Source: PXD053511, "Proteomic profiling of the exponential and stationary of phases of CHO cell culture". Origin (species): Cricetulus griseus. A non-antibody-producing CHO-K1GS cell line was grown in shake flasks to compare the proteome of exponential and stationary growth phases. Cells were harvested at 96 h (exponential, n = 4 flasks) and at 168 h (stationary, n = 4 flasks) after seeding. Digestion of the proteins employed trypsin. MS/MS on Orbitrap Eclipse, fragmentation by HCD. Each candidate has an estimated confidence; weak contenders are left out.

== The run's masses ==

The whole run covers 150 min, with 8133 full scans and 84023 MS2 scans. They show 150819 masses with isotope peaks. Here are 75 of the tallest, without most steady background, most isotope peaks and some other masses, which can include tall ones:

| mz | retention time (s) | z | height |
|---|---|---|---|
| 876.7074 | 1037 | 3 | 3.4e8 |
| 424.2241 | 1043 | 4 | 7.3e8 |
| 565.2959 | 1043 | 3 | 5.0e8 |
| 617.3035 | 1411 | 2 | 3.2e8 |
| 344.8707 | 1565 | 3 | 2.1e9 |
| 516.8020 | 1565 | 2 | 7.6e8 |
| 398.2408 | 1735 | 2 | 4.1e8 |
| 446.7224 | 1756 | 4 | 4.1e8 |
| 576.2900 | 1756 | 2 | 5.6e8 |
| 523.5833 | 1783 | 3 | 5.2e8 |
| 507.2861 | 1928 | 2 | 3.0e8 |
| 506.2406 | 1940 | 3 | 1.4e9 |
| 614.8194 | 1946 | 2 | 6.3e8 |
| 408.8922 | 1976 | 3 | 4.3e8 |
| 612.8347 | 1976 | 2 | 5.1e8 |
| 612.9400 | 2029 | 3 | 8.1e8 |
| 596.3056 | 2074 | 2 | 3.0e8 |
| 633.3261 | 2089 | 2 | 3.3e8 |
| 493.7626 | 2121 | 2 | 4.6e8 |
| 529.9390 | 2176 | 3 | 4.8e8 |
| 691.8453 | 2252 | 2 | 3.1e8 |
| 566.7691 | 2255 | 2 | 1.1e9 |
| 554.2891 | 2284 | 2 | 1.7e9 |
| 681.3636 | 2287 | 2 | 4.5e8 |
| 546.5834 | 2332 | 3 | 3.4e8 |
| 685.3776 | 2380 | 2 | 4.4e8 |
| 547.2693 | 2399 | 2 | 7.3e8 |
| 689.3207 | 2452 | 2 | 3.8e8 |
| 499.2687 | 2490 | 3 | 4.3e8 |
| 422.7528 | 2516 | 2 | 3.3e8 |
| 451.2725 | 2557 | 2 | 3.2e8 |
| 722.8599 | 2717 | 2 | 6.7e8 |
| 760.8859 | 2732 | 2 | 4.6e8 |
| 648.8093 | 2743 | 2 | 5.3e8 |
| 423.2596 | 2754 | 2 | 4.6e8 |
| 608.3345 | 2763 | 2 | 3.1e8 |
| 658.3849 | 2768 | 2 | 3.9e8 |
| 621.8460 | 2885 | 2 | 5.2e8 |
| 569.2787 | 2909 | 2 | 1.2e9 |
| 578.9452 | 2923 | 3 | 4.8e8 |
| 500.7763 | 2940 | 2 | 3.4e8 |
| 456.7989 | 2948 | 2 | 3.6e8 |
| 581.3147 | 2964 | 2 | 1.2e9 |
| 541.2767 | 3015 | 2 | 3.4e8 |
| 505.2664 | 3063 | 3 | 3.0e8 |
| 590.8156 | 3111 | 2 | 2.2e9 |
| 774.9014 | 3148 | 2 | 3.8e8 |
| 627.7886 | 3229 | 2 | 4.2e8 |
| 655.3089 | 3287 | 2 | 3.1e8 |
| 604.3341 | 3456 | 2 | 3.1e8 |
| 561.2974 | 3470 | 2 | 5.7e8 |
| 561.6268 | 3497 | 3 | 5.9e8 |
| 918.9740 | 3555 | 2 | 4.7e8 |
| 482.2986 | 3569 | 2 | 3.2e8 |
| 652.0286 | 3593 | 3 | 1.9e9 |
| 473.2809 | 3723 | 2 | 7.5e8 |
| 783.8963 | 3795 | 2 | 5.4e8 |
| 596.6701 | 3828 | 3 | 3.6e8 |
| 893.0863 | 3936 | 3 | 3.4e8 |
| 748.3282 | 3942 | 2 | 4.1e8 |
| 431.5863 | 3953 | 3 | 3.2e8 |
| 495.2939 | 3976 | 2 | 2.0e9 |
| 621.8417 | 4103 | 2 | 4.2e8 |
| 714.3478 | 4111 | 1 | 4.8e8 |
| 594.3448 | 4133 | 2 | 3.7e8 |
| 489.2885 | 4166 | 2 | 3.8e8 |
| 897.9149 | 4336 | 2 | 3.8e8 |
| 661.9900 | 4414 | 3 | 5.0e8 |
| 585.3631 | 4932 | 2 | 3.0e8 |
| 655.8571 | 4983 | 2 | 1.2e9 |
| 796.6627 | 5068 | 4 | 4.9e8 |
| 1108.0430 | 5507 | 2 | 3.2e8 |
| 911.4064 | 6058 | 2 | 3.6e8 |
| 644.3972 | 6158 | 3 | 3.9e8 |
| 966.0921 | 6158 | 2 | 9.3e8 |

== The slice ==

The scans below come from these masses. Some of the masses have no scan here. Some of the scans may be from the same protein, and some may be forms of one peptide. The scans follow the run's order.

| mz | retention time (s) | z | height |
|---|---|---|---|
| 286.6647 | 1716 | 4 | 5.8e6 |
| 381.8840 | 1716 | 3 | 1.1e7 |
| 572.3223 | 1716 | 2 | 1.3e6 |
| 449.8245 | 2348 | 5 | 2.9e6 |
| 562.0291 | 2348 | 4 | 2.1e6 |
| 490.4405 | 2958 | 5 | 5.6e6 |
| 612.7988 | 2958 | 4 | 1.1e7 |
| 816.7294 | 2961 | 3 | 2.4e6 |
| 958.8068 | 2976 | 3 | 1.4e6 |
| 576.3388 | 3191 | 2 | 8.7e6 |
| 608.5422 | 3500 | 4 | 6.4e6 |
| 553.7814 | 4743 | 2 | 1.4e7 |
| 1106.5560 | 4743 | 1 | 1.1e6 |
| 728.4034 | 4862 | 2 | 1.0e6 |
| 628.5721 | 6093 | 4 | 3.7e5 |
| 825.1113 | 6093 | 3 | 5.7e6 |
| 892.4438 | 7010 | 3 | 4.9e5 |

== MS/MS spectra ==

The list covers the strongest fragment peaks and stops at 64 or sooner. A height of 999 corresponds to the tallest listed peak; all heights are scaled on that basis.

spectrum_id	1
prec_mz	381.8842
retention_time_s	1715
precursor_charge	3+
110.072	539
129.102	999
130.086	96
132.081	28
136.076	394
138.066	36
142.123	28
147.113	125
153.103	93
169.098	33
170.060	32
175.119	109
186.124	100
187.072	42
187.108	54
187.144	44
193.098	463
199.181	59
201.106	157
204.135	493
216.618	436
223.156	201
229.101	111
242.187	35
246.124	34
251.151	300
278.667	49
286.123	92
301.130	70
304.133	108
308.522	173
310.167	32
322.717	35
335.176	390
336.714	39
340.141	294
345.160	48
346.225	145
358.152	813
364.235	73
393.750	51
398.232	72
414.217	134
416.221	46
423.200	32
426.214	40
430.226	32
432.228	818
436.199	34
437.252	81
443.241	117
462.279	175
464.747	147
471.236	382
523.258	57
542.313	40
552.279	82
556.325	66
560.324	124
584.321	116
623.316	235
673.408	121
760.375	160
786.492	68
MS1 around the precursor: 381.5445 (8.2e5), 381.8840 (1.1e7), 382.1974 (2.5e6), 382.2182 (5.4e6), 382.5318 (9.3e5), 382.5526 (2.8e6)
Labelled peaks: y_1-H2O 129.102, y_4 432.228, b_3 358.152, imm(H) 110.072, y_2 204.135, a_2 193.098, y_4(2+) 216.618, imm(Y) 136.076, y_3 335.176, b_4 471.236, internal HL 251.151, b_3-H2O 340.141, internal HL-CO 223.156, y_8(2+) 462.279, y_8(3+) 308.522, internal PM-CO 201.106, y_4-H2O 414.217, y_1 147.113, y_5 560.324, y_6 673.408, a_4 443.241, b_5 584.321, internal PM 229.101, y_2-H2O 186.124, y_1-NH3 130.086, internal PMG 286.123, internal HLL 364.235, internal YH 301.130, y_7 786.492, a_5 556.325, y_2-NH3 187.108, y_7(2+) 393.750, internal LK 242.187
Candidates:
#1 GYHLLKPMGK [confident]

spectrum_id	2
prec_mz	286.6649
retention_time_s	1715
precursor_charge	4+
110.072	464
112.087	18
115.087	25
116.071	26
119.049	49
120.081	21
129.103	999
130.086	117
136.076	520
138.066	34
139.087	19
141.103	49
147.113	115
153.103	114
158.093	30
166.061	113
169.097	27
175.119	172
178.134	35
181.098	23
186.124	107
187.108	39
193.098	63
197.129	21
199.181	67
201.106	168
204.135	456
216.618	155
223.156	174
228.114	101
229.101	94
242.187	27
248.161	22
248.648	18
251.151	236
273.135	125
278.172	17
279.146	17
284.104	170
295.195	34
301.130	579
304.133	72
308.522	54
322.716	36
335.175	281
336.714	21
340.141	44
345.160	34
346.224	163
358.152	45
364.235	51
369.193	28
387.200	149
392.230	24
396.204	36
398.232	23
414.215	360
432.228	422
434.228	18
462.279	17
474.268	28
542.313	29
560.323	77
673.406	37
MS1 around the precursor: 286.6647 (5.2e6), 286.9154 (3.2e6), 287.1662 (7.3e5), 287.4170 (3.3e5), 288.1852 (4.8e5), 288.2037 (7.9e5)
The same neutral mass as scan 1, at another charge and at about the same time. The peaks in common include scan 1's y_2, y_3, y_4, y_4(2+), y_5, y_6, y_8(2+) and y_8(3+).
Labelled peaks: y_1-H2O 129.103, imm(Y) 136.076, imm(H) 110.072, y_2 204.135, y_4 432.228, y_4-H2O 414.215, y_3 335.175, y_4(2+) 216.618, y_1-NH3 130.086, y_1 147.113, y_2-H2O 186.124, y_5 560.323, a_2 193.098, y_8(3+) 308.522, internal HLL 364.235, b_3 358.152, b_3-H2O 340.141, y_2-NH3 187.108, y_6 673.406, y_8(2+) 462.279
Candidates:
#1 GYHLLKPMGK [confident]

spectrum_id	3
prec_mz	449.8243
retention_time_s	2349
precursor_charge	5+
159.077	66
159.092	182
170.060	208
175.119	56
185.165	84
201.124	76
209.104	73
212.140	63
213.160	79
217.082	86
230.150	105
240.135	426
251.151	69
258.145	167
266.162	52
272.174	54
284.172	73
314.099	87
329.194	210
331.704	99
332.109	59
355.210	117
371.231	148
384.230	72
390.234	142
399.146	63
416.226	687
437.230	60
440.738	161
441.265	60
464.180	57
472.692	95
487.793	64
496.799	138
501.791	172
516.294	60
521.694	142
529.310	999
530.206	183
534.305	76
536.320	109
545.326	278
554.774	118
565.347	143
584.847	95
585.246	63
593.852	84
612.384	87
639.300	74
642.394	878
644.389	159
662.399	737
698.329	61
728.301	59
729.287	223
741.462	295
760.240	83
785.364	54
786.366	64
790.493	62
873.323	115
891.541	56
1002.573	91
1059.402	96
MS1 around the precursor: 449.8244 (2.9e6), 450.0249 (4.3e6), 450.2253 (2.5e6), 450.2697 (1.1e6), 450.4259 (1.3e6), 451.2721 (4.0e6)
Labelled peaks: y_6 662.399, y_10(2+) 545.326, b_8(2+) 530.206, imm(W) 159.092, y_5 565.347, y_9(2+) 496.799, y_3 355.210, y_10-H2O(2+) 536.320, y_6(2+) 331.704, b_8 1059.402, b_7(2+) 472.692, y_11-H2O(2+) 584.847, internal TDD-H2O 314.099, y_11(2+) 593.852, y_2 284.172, y_9-H2O(2+) 487.793, y_7 790.493, internal PPIAH 516.294, b_3 437.230, b_5 728.301, internal TDD 332.109, y_8 891.541, a_2 272.174, y_2-H2O 266.162
Candidates:
#1 WLHC[+57.0215]MTDDPPTTKPPIAHK [confident]
Probably mixed in: GTVLLSGPR, charge 2, m/z 450.27; its peaks: b_2 159.077, y_1 175.119, b_3 258.145, y_3 329.194, b_4 371.231, y_4 416.226, y_5 529.310, y_6 642.394, y_7 741.462

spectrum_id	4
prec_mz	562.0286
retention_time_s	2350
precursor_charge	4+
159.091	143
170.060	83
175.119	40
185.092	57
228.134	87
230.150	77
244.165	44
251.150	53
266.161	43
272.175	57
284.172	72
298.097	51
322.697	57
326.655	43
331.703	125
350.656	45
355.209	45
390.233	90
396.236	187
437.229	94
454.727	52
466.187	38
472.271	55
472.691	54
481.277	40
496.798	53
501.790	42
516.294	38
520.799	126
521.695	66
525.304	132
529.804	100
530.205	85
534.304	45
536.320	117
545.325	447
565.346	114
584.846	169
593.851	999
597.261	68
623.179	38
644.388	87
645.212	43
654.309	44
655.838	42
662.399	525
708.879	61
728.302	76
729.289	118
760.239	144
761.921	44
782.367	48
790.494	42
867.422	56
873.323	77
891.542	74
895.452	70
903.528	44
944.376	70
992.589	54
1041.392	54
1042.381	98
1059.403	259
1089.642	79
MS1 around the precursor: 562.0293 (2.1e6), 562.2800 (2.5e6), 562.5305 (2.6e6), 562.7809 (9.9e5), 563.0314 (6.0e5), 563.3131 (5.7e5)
The same neutral mass as scan 3, at another charge and at about the same time. Recurring here: scan 3's y_5, y_6, y_6(2+), y_7, y_8, y_9(2+), y_10(2+) and y_11(2+).
Labelled peaks: y_11(2+) 593.851, y_6 662.399, y_10(2+) 545.325, b_8 1059.403, y_11(3+) 396.236, y_11-H2O(2+) 584.846, imm(W) 159.091, internal PPTTK 525.304, y_6(2+) 331.703, y_10-H2O(2+) 536.320, y_5 565.346, b_3 437.229, b_8(2+) 530.205, y_10 1089.642, internal TK 230.150, b_5 728.302, y_8 891.542, y_2 284.172, b_7 944.376, b_4 597.261, y_13(2+) 708.879, a_2 272.175, y_9 992.589, b_7(2+) 472.691, b_8-H2O 1041.392, y_9(2+) 496.798, internal LH 251.150, internal HC[+57.0215] 298.097, y_3 355.209, y_2-H2O 266.161, y_7 790.494, internal PPIAH 516.294
Candidates:
#1 WLHC[+57.0215]MTDDPPTTKPPIAHK [confident]

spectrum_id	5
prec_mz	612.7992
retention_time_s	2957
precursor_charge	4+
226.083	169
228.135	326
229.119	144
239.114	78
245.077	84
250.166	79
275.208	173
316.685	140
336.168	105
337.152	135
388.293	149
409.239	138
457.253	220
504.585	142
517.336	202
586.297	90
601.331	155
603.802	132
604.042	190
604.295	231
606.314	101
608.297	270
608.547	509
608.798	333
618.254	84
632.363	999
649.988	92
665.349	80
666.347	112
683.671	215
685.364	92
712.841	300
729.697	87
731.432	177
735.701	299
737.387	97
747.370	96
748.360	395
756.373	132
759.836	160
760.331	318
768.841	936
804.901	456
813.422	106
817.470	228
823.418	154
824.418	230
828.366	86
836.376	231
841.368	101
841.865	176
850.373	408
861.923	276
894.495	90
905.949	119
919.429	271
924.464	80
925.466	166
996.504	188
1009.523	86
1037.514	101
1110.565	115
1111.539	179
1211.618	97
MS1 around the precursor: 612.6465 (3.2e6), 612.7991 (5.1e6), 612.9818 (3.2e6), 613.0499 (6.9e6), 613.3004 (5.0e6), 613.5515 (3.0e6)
Labelled peaks: y_5 632.363, b_14-H2O(2+) 768.841, precursor-NH3(4+) 608.547, b_15-H2O(2+) 850.373, precursor-NH3(4+) isotope 608.798, y_19(3+) 735.701, y_14-NH3(2+) 861.923, b_9-H2O 919.429, precursor-H2O(4+) 608.297, y_17(3+) 683.671, y_4 517.336, y_6 731.432, y_2 275.208, b_2-H2O 226.083, y_3 388.293, internal ID 229.119, y_12(3+) 504.585, y_5(2+) 316.685, y_12(2+) 756.373, y_15(2+) 905.949, y_9 1110.565, y_10(2+) 606.314, y_10 1211.618, y_12-H2O(2+) 747.370, y_16(3+) 649.988, y_7 894.495, y_8 1009.523, internal DE 245.077, y_4-H2O(2+) 250.166, internal TH 239.114
Candidates:
#1 ENGVTHAIDYHTTDYVDEIKK [confident]

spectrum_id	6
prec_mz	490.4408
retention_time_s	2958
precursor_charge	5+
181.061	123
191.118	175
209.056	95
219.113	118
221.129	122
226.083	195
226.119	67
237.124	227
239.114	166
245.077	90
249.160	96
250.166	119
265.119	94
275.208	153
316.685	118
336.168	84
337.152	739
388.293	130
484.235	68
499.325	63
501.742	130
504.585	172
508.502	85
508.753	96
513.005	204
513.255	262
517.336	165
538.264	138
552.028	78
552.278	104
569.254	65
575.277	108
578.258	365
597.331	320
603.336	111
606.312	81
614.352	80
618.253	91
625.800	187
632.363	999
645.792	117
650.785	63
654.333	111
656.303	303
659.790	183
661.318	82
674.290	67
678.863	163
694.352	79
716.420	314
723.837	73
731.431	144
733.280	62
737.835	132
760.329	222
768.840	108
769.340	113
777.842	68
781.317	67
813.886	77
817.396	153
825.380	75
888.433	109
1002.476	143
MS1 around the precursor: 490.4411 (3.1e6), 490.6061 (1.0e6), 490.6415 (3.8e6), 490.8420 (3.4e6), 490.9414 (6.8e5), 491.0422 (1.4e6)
The same neutral mass as scan 5, at another charge and at about the same time. Shared peaks include that scan's y_2, y_3, y_4, y_5, y_5(2+), y_6, y_10(2+) and y_12(3+).
Labelled peaks: y_5 632.363, b_2-H2O 226.083, y_12(3+) 504.585, y_4 517.336, y_2 275.208, y_6 731.431, y_3 388.293, y_4-H2O(2+) 250.166, y_5(2+) 316.685, b_14-NH3(2+) 769.340, b_14-H2O(2+) 768.840, y_10(2+) 606.312, y_5-H2O 614.352, y_13(2+) 813.886, b_14(2+) 777.842, y_4-H2O 499.325
Candidates:
#1 ENGVTHAIDYHTTDYVDEIKK [fairly confident]

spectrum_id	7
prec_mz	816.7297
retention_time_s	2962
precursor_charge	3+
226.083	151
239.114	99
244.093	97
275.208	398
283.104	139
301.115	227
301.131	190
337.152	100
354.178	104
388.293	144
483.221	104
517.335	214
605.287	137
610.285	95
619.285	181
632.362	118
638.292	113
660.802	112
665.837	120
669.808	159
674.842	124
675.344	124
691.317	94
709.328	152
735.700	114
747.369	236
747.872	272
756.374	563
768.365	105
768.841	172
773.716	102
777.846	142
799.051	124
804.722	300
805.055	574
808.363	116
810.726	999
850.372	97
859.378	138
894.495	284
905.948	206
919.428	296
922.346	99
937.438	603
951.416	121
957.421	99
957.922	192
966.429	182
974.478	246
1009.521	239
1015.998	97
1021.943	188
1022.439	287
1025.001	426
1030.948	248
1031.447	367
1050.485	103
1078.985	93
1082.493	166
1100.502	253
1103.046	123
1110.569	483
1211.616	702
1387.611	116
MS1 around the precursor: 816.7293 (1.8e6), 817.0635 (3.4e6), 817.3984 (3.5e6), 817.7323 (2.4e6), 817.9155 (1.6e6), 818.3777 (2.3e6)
The same neutral mass as scan 6, in a different charge state and at about the same time. Recurring here: that scan's b_14(2+), y_2, y_3, y_4 and y_5.
Labelled peaks: precursor-H2O(3+) 810.726, y_10 1211.616, b_9 937.438, y_12(2+) 756.374, y_9 1110.569, y_17(2+) 1025.001, y_2 275.208, b_18(2+) isotope 1031.447, b_9-H2O 919.428, b_18-NH3(2+) 1022.439, y_7 894.495, y_12-H2O(2+) isotope 747.872, b_10 1100.502, b_18(2+) 1030.948, y_16(2+) 974.478, y_8 1009.521, y_12-H2O(2+) 747.369, b_3 301.115, y_4 517.335, y_15(2+) 905.948, b_17-H2O(2+) isotope 957.922, internal YH 301.131, b_18-H2O(2+) 1021.943, b_17(2+) 966.429, b_11(2+) 619.285, b_14-H2O(2+) 768.841, b_10-H2O 1082.493, b_12(2+) 669.808, b_7 709.328, b_2-H2O 226.083, y_3 388.293, b_14(2+) 777.846, b_3-H2O 283.104, b_15(2+) 859.378, y_11(2+) isotope 675.344, y_11(2+) 674.842, y_19(2+) 1103.046, y_11-H2O(2+) 665.837, y_5 632.362, y_19(3+) 735.700, b_6 638.292, b_12-H2O(2+) 660.802, b_5-H2O 483.221, y_20(3+) 773.716, internal TH 239.114, b_17-H2O(2+) 957.421, b_15-H2O(2+) 850.372, b_2 244.093, y_17-H2O(2+) 1015.998, b_11-H2O(2+) 610.285, b_7-H2O 691.317, b_19-NH3(2+) 1078.985
Candidates:
#1 ENGVTHAIDYHTTDYVDEIKK [confident]

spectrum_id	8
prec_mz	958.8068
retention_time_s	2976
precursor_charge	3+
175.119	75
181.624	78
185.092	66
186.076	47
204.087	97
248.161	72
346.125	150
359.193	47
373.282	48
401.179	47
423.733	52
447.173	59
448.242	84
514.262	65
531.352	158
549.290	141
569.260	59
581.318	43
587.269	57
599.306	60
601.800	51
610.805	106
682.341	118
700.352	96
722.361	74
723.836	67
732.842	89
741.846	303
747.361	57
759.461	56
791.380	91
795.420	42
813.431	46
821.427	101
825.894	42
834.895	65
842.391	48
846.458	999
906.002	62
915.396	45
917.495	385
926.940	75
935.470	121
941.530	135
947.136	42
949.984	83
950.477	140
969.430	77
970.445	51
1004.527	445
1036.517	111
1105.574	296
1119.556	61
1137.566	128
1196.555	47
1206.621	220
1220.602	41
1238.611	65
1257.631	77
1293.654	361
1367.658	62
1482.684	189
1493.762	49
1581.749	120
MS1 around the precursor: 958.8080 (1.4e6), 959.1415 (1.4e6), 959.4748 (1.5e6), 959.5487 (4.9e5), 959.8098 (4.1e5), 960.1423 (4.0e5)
Labelled peaks: y_8 846.458, y_10 1004.527, y_9 917.495, y_13 1293.654, b_14(2+) 741.846, y_11 1105.574, y_12 1206.621, b_14 1482.684, internal TED 346.125, y_5 549.290, b_11 1137.566, b_9 935.470, b_15 1581.749, b_10 1036.517, b_12-H2O(2+) 610.805, b_8 821.427, b_15(2+) 791.380, b_14-H2O(2+) 732.842, y_4 448.242, b_18-H2O(2+) 926.940, b_7 722.361, y_2 248.161, internal PS 185.092, b_12 1238.611, b_16(2+) 834.895, b_5 514.262, b_13 1367.658, b_11-H2O 1119.556, internal PSLTAE 599.306, internal TTED 447.173, y_8(2+) 423.733, b_19-H2O(2+) 970.445, b_4 401.179, y_3-H2O 359.193, b_16-H2O(2+) 825.894, b_12-H2O 1220.602
Candidates:
#1 ASQNIAHVNTTTEDVSTTSAPSLTAETK [confident]

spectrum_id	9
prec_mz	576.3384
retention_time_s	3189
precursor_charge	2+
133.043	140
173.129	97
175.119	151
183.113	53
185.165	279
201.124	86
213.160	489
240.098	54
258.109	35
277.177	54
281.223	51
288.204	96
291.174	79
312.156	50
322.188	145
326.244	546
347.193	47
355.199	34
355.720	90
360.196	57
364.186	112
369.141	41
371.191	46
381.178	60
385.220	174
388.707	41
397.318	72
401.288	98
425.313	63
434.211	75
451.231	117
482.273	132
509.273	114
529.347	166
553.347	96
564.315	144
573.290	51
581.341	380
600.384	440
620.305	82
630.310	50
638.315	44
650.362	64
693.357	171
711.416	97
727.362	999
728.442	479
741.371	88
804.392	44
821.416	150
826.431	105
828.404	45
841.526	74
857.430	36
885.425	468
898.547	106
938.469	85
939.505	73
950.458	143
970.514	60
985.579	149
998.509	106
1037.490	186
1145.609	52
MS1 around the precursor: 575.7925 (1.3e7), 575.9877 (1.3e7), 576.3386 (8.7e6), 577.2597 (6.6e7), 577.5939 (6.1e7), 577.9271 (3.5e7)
Labelled peaks: y_7 727.362, b_3 326.244, b_2 213.160, a_2 185.165, internal PGPEK 509.273, y_7(2+) 364.186, y_8 826.431, a_4 397.318, b_4 425.313, internal PGPE 381.178, y_5 573.290, y_6 630.310, y_3 347.193, internal PGPEKE 638.315, internal PEK 355.199
Candidates:
#1 VLLVPGPEKEA [confident]
Probably mixed in: RVEPVC[+57.0215]SGLQAQILR, charge 3, m/z 575.99; its peaks: y_1 175.119, y_2 288.204, b_3 385.220, y_3 401.288, b_4 482.273, y_4 529.347, b_5 581.341, y_5 600.384, y_6 728.442, b_6 741.371, b_7 828.404, y_7 841.526, b_8 885.425, y_8 898.547, y_9 985.579, b_9 998.509, y_10 1145.609

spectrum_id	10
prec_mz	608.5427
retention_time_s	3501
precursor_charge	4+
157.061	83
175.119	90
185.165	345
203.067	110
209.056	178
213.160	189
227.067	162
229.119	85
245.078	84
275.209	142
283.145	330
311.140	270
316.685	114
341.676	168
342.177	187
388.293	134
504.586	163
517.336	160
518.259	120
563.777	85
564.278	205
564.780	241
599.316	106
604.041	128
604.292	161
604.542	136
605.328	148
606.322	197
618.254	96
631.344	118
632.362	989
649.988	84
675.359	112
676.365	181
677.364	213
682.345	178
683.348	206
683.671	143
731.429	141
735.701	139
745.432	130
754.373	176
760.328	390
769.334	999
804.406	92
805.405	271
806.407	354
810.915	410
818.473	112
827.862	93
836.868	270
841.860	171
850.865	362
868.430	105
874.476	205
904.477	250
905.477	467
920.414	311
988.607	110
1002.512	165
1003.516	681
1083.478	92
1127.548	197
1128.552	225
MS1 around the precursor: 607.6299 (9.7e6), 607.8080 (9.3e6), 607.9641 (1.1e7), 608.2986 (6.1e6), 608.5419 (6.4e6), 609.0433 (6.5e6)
Compared with scan 7, this peptide measures about 17.03 Da lighter. The peaks in common include that scan's y_2, y_3, y_4, y_5 and y_19(3+). Shifted by that mass, divided by the ion's charge: that scan's b_2 to 227.067, b_9 to 920.414, b_10 to 1083.478, b_14(2+) to 769.334, b_15(2+) to 850.865.
Labelled peaks: b_14(2+) 769.334, y_5 632.362, b_14-H2O(2+) 760.328, b_15(2+) 850.865, b_9 920.414, b_2-H2O 209.056, b_15-H2O(2+) 841.860, y_12(3+) 504.586, b_2 227.067, precursor-H2O(4+) isotope 604.292, y_4 517.336, y_17(3+) 683.671, y_2 275.209, y_6 731.429, y_19(3+) 735.701, precursor-H2O(4+) 2nd isotope 604.542, y_3 388.293, precursor-H2O(4+) 604.041, y_5(2+) 316.685, b_10 1083.478, internal ID 229.119, y_16(3+) 649.988, internal DE 245.078
Candidates:
#1 EN[-17.0265]GVTHAIDYHTTDYVDEIKK [leaning]

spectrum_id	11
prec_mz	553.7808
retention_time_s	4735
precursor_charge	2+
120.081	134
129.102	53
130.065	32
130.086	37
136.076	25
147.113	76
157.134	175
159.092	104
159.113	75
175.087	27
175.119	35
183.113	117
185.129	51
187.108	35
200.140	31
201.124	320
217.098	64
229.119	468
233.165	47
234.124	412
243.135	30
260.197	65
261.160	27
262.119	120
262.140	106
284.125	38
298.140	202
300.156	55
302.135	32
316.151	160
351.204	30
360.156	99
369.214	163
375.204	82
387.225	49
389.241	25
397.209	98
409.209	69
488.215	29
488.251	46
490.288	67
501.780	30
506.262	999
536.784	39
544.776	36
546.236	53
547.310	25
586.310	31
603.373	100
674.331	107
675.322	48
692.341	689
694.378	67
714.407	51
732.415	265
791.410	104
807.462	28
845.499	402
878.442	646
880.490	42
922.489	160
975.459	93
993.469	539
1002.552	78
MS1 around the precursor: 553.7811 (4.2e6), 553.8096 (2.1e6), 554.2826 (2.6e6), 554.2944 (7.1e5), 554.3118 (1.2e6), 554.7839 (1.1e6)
Labelled peaks: y_4 506.262, y_5 692.341, y_7 878.442, y_8 993.469, b_2 229.119, a_2 201.124, b_3-H2O 298.140, b_3 316.151, imm(F) 120.081, y_5-H2O 674.331, y_2 262.140, y_6 791.410, imm(W) 159.092, internal PFD 360.156, b_4-H2O 397.209, y_8-H2O 975.459, y_1 147.113, internal SV-CO 159.113, y_3 409.209, y_1-H2O 129.102, internal WPFD 546.236, y_5-NH3 675.322, y_4-H2O 488.251, internal DSV-H2O 284.125, y_1-NH3 130.086, precursor-H2O(2+) 544.776, internal SV 187.108, internal DSV 302.135, internal DSVW 488.215
Candidates:
#1 IDSVWPFDK [confident]
Probably mixed in: AIDLFTDAIK, charge 2, m/z 553.81; its peaks: b_2 185.129, y_2 260.197, b_3 300.156, y_5 547.310, y_6 694.378, y_7 807.462, y_8 922.489

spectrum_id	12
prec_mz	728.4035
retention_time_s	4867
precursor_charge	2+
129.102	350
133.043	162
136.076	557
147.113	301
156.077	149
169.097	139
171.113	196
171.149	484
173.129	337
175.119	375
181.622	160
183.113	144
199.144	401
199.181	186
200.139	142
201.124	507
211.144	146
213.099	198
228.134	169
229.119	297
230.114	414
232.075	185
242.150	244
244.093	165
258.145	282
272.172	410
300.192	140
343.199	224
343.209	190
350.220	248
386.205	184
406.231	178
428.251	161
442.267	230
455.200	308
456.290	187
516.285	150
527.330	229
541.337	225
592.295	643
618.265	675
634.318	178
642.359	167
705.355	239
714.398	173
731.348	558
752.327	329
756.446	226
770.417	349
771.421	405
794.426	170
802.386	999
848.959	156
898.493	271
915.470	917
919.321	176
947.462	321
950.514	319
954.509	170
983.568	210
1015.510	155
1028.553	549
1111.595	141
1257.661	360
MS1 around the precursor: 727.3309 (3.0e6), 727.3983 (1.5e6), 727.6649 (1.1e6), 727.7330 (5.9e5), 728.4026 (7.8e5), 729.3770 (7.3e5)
Labelled peaks: y_7 802.386, y_8 915.470, y_5 618.265, y_6 731.348, imm(Y) 136.076, y_9 1028.553, a_2 171.149, b_2 199.144, y_11 1257.661, y_4 455.200, internal VTQL 442.267, b_5 541.337, internal TQL 343.199, y_2 213.099, b_4 428.251, y_1 156.077, b_3 300.192
Candidates:
#1 VVTQLLALYNQGH [confident]

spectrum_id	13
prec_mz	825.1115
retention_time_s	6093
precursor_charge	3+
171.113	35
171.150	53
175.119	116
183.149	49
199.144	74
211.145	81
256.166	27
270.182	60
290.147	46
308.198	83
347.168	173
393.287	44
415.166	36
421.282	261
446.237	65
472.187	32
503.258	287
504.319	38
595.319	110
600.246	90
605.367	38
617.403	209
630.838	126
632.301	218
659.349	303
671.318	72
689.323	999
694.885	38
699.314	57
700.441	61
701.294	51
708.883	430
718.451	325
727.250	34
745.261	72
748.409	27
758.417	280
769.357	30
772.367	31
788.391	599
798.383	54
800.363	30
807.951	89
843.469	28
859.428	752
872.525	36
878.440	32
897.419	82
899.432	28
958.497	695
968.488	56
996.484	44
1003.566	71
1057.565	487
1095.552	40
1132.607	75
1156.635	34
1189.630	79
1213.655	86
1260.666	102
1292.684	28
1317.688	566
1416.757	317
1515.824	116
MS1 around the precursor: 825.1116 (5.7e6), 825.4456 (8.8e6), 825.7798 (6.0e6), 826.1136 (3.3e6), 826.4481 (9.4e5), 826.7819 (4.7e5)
Labelled peaks: y_7 689.323, y_9 859.428, y_10 958.497, y_8 788.391, b_14 1317.688, y_11 1057.565, b_7 718.451, b_15 1416.757, y_5 503.258, b_4 421.282, y_6 632.301, b_6 617.403, y_3 347.168, y_1 175.119, b_16 1515.824, b_13 1260.666, y_13 1213.655, b_3 308.198, b_2 211.145, b_12 1189.630, b_11 1132.607, internal VV 199.144, y_7-H2O 671.318, b_10 1003.566, y_4 446.237, b_7-H2O 700.441, internal VVA 270.182, internal VV-CO 171.150, a_2 183.149, y_2 290.147, a_4 393.287, internal PPLPV 504.319, internal PPLPVT 605.367, internal PGME 415.166, b_9 872.525, internal VA 171.113, y_12 1156.635, y_19(2+) 878.440, internal PGMEG 472.187, internal GVV 256.166
Candidates:
#1 LPPLPVTPGMEGAGVVVAVGEGVGDR [leaning]
#2 PLPLPVTPGMEGAGVVVAVGEGVGDR [doubtful]
These differ by one swap of neighbours.

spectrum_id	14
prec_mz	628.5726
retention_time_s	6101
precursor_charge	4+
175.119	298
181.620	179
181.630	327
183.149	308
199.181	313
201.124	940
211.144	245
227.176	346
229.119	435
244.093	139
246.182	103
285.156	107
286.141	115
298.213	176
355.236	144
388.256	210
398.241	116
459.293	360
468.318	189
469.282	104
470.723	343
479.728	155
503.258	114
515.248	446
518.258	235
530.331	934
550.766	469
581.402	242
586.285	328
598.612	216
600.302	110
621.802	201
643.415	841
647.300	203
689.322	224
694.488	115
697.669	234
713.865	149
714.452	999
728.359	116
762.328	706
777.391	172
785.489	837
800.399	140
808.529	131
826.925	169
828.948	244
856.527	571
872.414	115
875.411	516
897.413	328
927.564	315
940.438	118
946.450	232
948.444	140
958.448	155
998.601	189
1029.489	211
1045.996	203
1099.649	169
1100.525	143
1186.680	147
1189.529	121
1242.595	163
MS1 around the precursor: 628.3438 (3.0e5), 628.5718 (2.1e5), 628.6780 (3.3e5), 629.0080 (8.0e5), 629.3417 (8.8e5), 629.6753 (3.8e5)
Labelled peaks: y_19(2+) 897.413, a_2 183.149, y_1 175.119, b_2 211.144, y_7 689.322, y_22(2+) 1045.996, y_5 503.258, y_25(4+) 600.302
Candidates:
#1 LPPLPVTPGMEGAGVVVAVGEGVGDR, carrying a calcium ion in place of two protons (+37.947 Da) at an undetermined site [tentative]

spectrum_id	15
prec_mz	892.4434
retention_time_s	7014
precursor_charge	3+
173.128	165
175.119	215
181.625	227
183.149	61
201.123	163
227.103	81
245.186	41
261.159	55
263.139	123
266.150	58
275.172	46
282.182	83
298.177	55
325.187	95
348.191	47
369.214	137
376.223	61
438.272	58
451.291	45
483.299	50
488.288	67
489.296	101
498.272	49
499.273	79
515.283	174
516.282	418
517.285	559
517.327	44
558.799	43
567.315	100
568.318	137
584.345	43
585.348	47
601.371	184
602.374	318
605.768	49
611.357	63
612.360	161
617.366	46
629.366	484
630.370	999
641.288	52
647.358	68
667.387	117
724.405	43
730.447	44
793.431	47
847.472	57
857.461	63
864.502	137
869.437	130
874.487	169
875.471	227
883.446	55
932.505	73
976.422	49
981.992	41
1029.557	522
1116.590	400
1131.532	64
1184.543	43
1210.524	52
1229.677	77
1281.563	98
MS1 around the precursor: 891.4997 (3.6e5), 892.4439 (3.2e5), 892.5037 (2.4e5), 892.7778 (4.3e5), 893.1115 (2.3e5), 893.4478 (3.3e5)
Labelled peaks: y_9 1029.557, y_10 1116.590, y_9(2+) 515.283, a_2 173.128, b_2 201.123, b_12-H2O 1281.563, b_3-H2O 282.182, y_11 1229.677, y_8 932.505, internal LSP 298.177, b_11-H2O 1210.524, b_9-H2O 976.422, internal FLS 348.191, y_2 275.172, y_5 617.366, y_6 730.447, y_10(2+) 558.799
Candidates:
#1 TVVDESESFFSAFLSPSDIQTIQK [fairly confident]

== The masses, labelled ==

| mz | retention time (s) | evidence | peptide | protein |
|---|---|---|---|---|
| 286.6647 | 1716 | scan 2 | GYHLLKPMGK | Synaptic vesicle membrane protein VAT-1 homolog (A0A8C2LCW7) |
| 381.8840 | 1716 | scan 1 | GYHLLKPMGK | Synaptic vesicle membrane protein VAT-1 homolog (A0A8C2LCW7) |
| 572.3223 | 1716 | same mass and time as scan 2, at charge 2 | GYHLLKPMGK | Synaptic vesicle membrane protein VAT-1 homolog (A0A8C2LCW7) |
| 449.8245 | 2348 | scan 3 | WLHC[+57.0215]MTDDPPTTKPPIAHK | Ndufa12 |
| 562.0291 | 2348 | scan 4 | WLHC[+57.0215]MTDDPPTTKPPIAHK | Ndufa12 |
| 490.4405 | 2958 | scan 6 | ENGVTHAIDYHTTDYVDEIKK | Synaptic vesicle membrane protein VAT-1 homolog (A0A8C2LCW7) |
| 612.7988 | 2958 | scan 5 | ENGVTHAIDYHTTDYVDEIKK | Synaptic vesicle membrane protein VAT-1 homolog (A0A8C2LCW7) |
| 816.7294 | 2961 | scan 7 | ENGVTHAIDYHTTDYVDEIKK | Synaptic vesicle membrane protein VAT-1 homolog (A0A8C2LCW7) |
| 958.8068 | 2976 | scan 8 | ASQNIAHVNTTTEDVSTTSAPSLTAETK | Tmf1 |
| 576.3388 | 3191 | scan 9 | VLLVPGPEKEA | Synaptic vesicle membrane protein VAT-1 homolog (A0A8C2LCW7) |
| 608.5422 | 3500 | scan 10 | EN[-17.0265]GVTHAIDYHTTDYVDEIKK (uncertain) | Synaptic vesicle membrane protein VAT-1 homolog (A0A8C2LCW7), if the peptide is right |
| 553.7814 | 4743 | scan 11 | IDSVWPFDK | Synaptic vesicle membrane protein VAT-1 homolog (A0A8C2LCW7) |
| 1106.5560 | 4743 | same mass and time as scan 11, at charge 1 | IDSVWPFDK | Synaptic vesicle membrane protein VAT-1 homolog (A0A8C2LCW7) |
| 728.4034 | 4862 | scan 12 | VVTQLLALYNQGH | Synaptic vesicle membrane protein VAT-1 homolog (A0A8C2LCW7) |
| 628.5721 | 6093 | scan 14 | LPPLPVTPGMEGAGVVVAVGEGVGDR + a calcium ion in place of two protons (+37.947 Da) (site open) (only a guess) | Synaptic vesicle membrane protein VAT-1 homolog (A0A8C2LCW7), if the peptide is right |
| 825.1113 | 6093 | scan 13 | LPPLPVTPGMEGAGVVVAVGEGVGDR (uncertain) | Synaptic vesicle membrane protein VAT-1 homolog (A0A8C2LCW7), if the peptide is right |
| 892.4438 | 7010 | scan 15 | TVVDESESFFSAFLSPSDIQTIQK | Tmf1 |

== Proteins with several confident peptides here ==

- Scans 1, 2, 5, 6, 7, 9, 11 and 12: 5 peptides of Synaptic vesicle membrane protein VAT-1 homolog (A0A8C2LCW7). These scans cover residues 244-264, 285-294, 354-366, 371-379 and 396-406 of its 406 residues. Scans 10, 13 and 14 may belong here too.
- Scans 8 and 15: 2 peptides of TATA element modulatory factor (Tmf1, G3GS63). These scans cover residues 88-111 and 195-222 of its 1094 residues.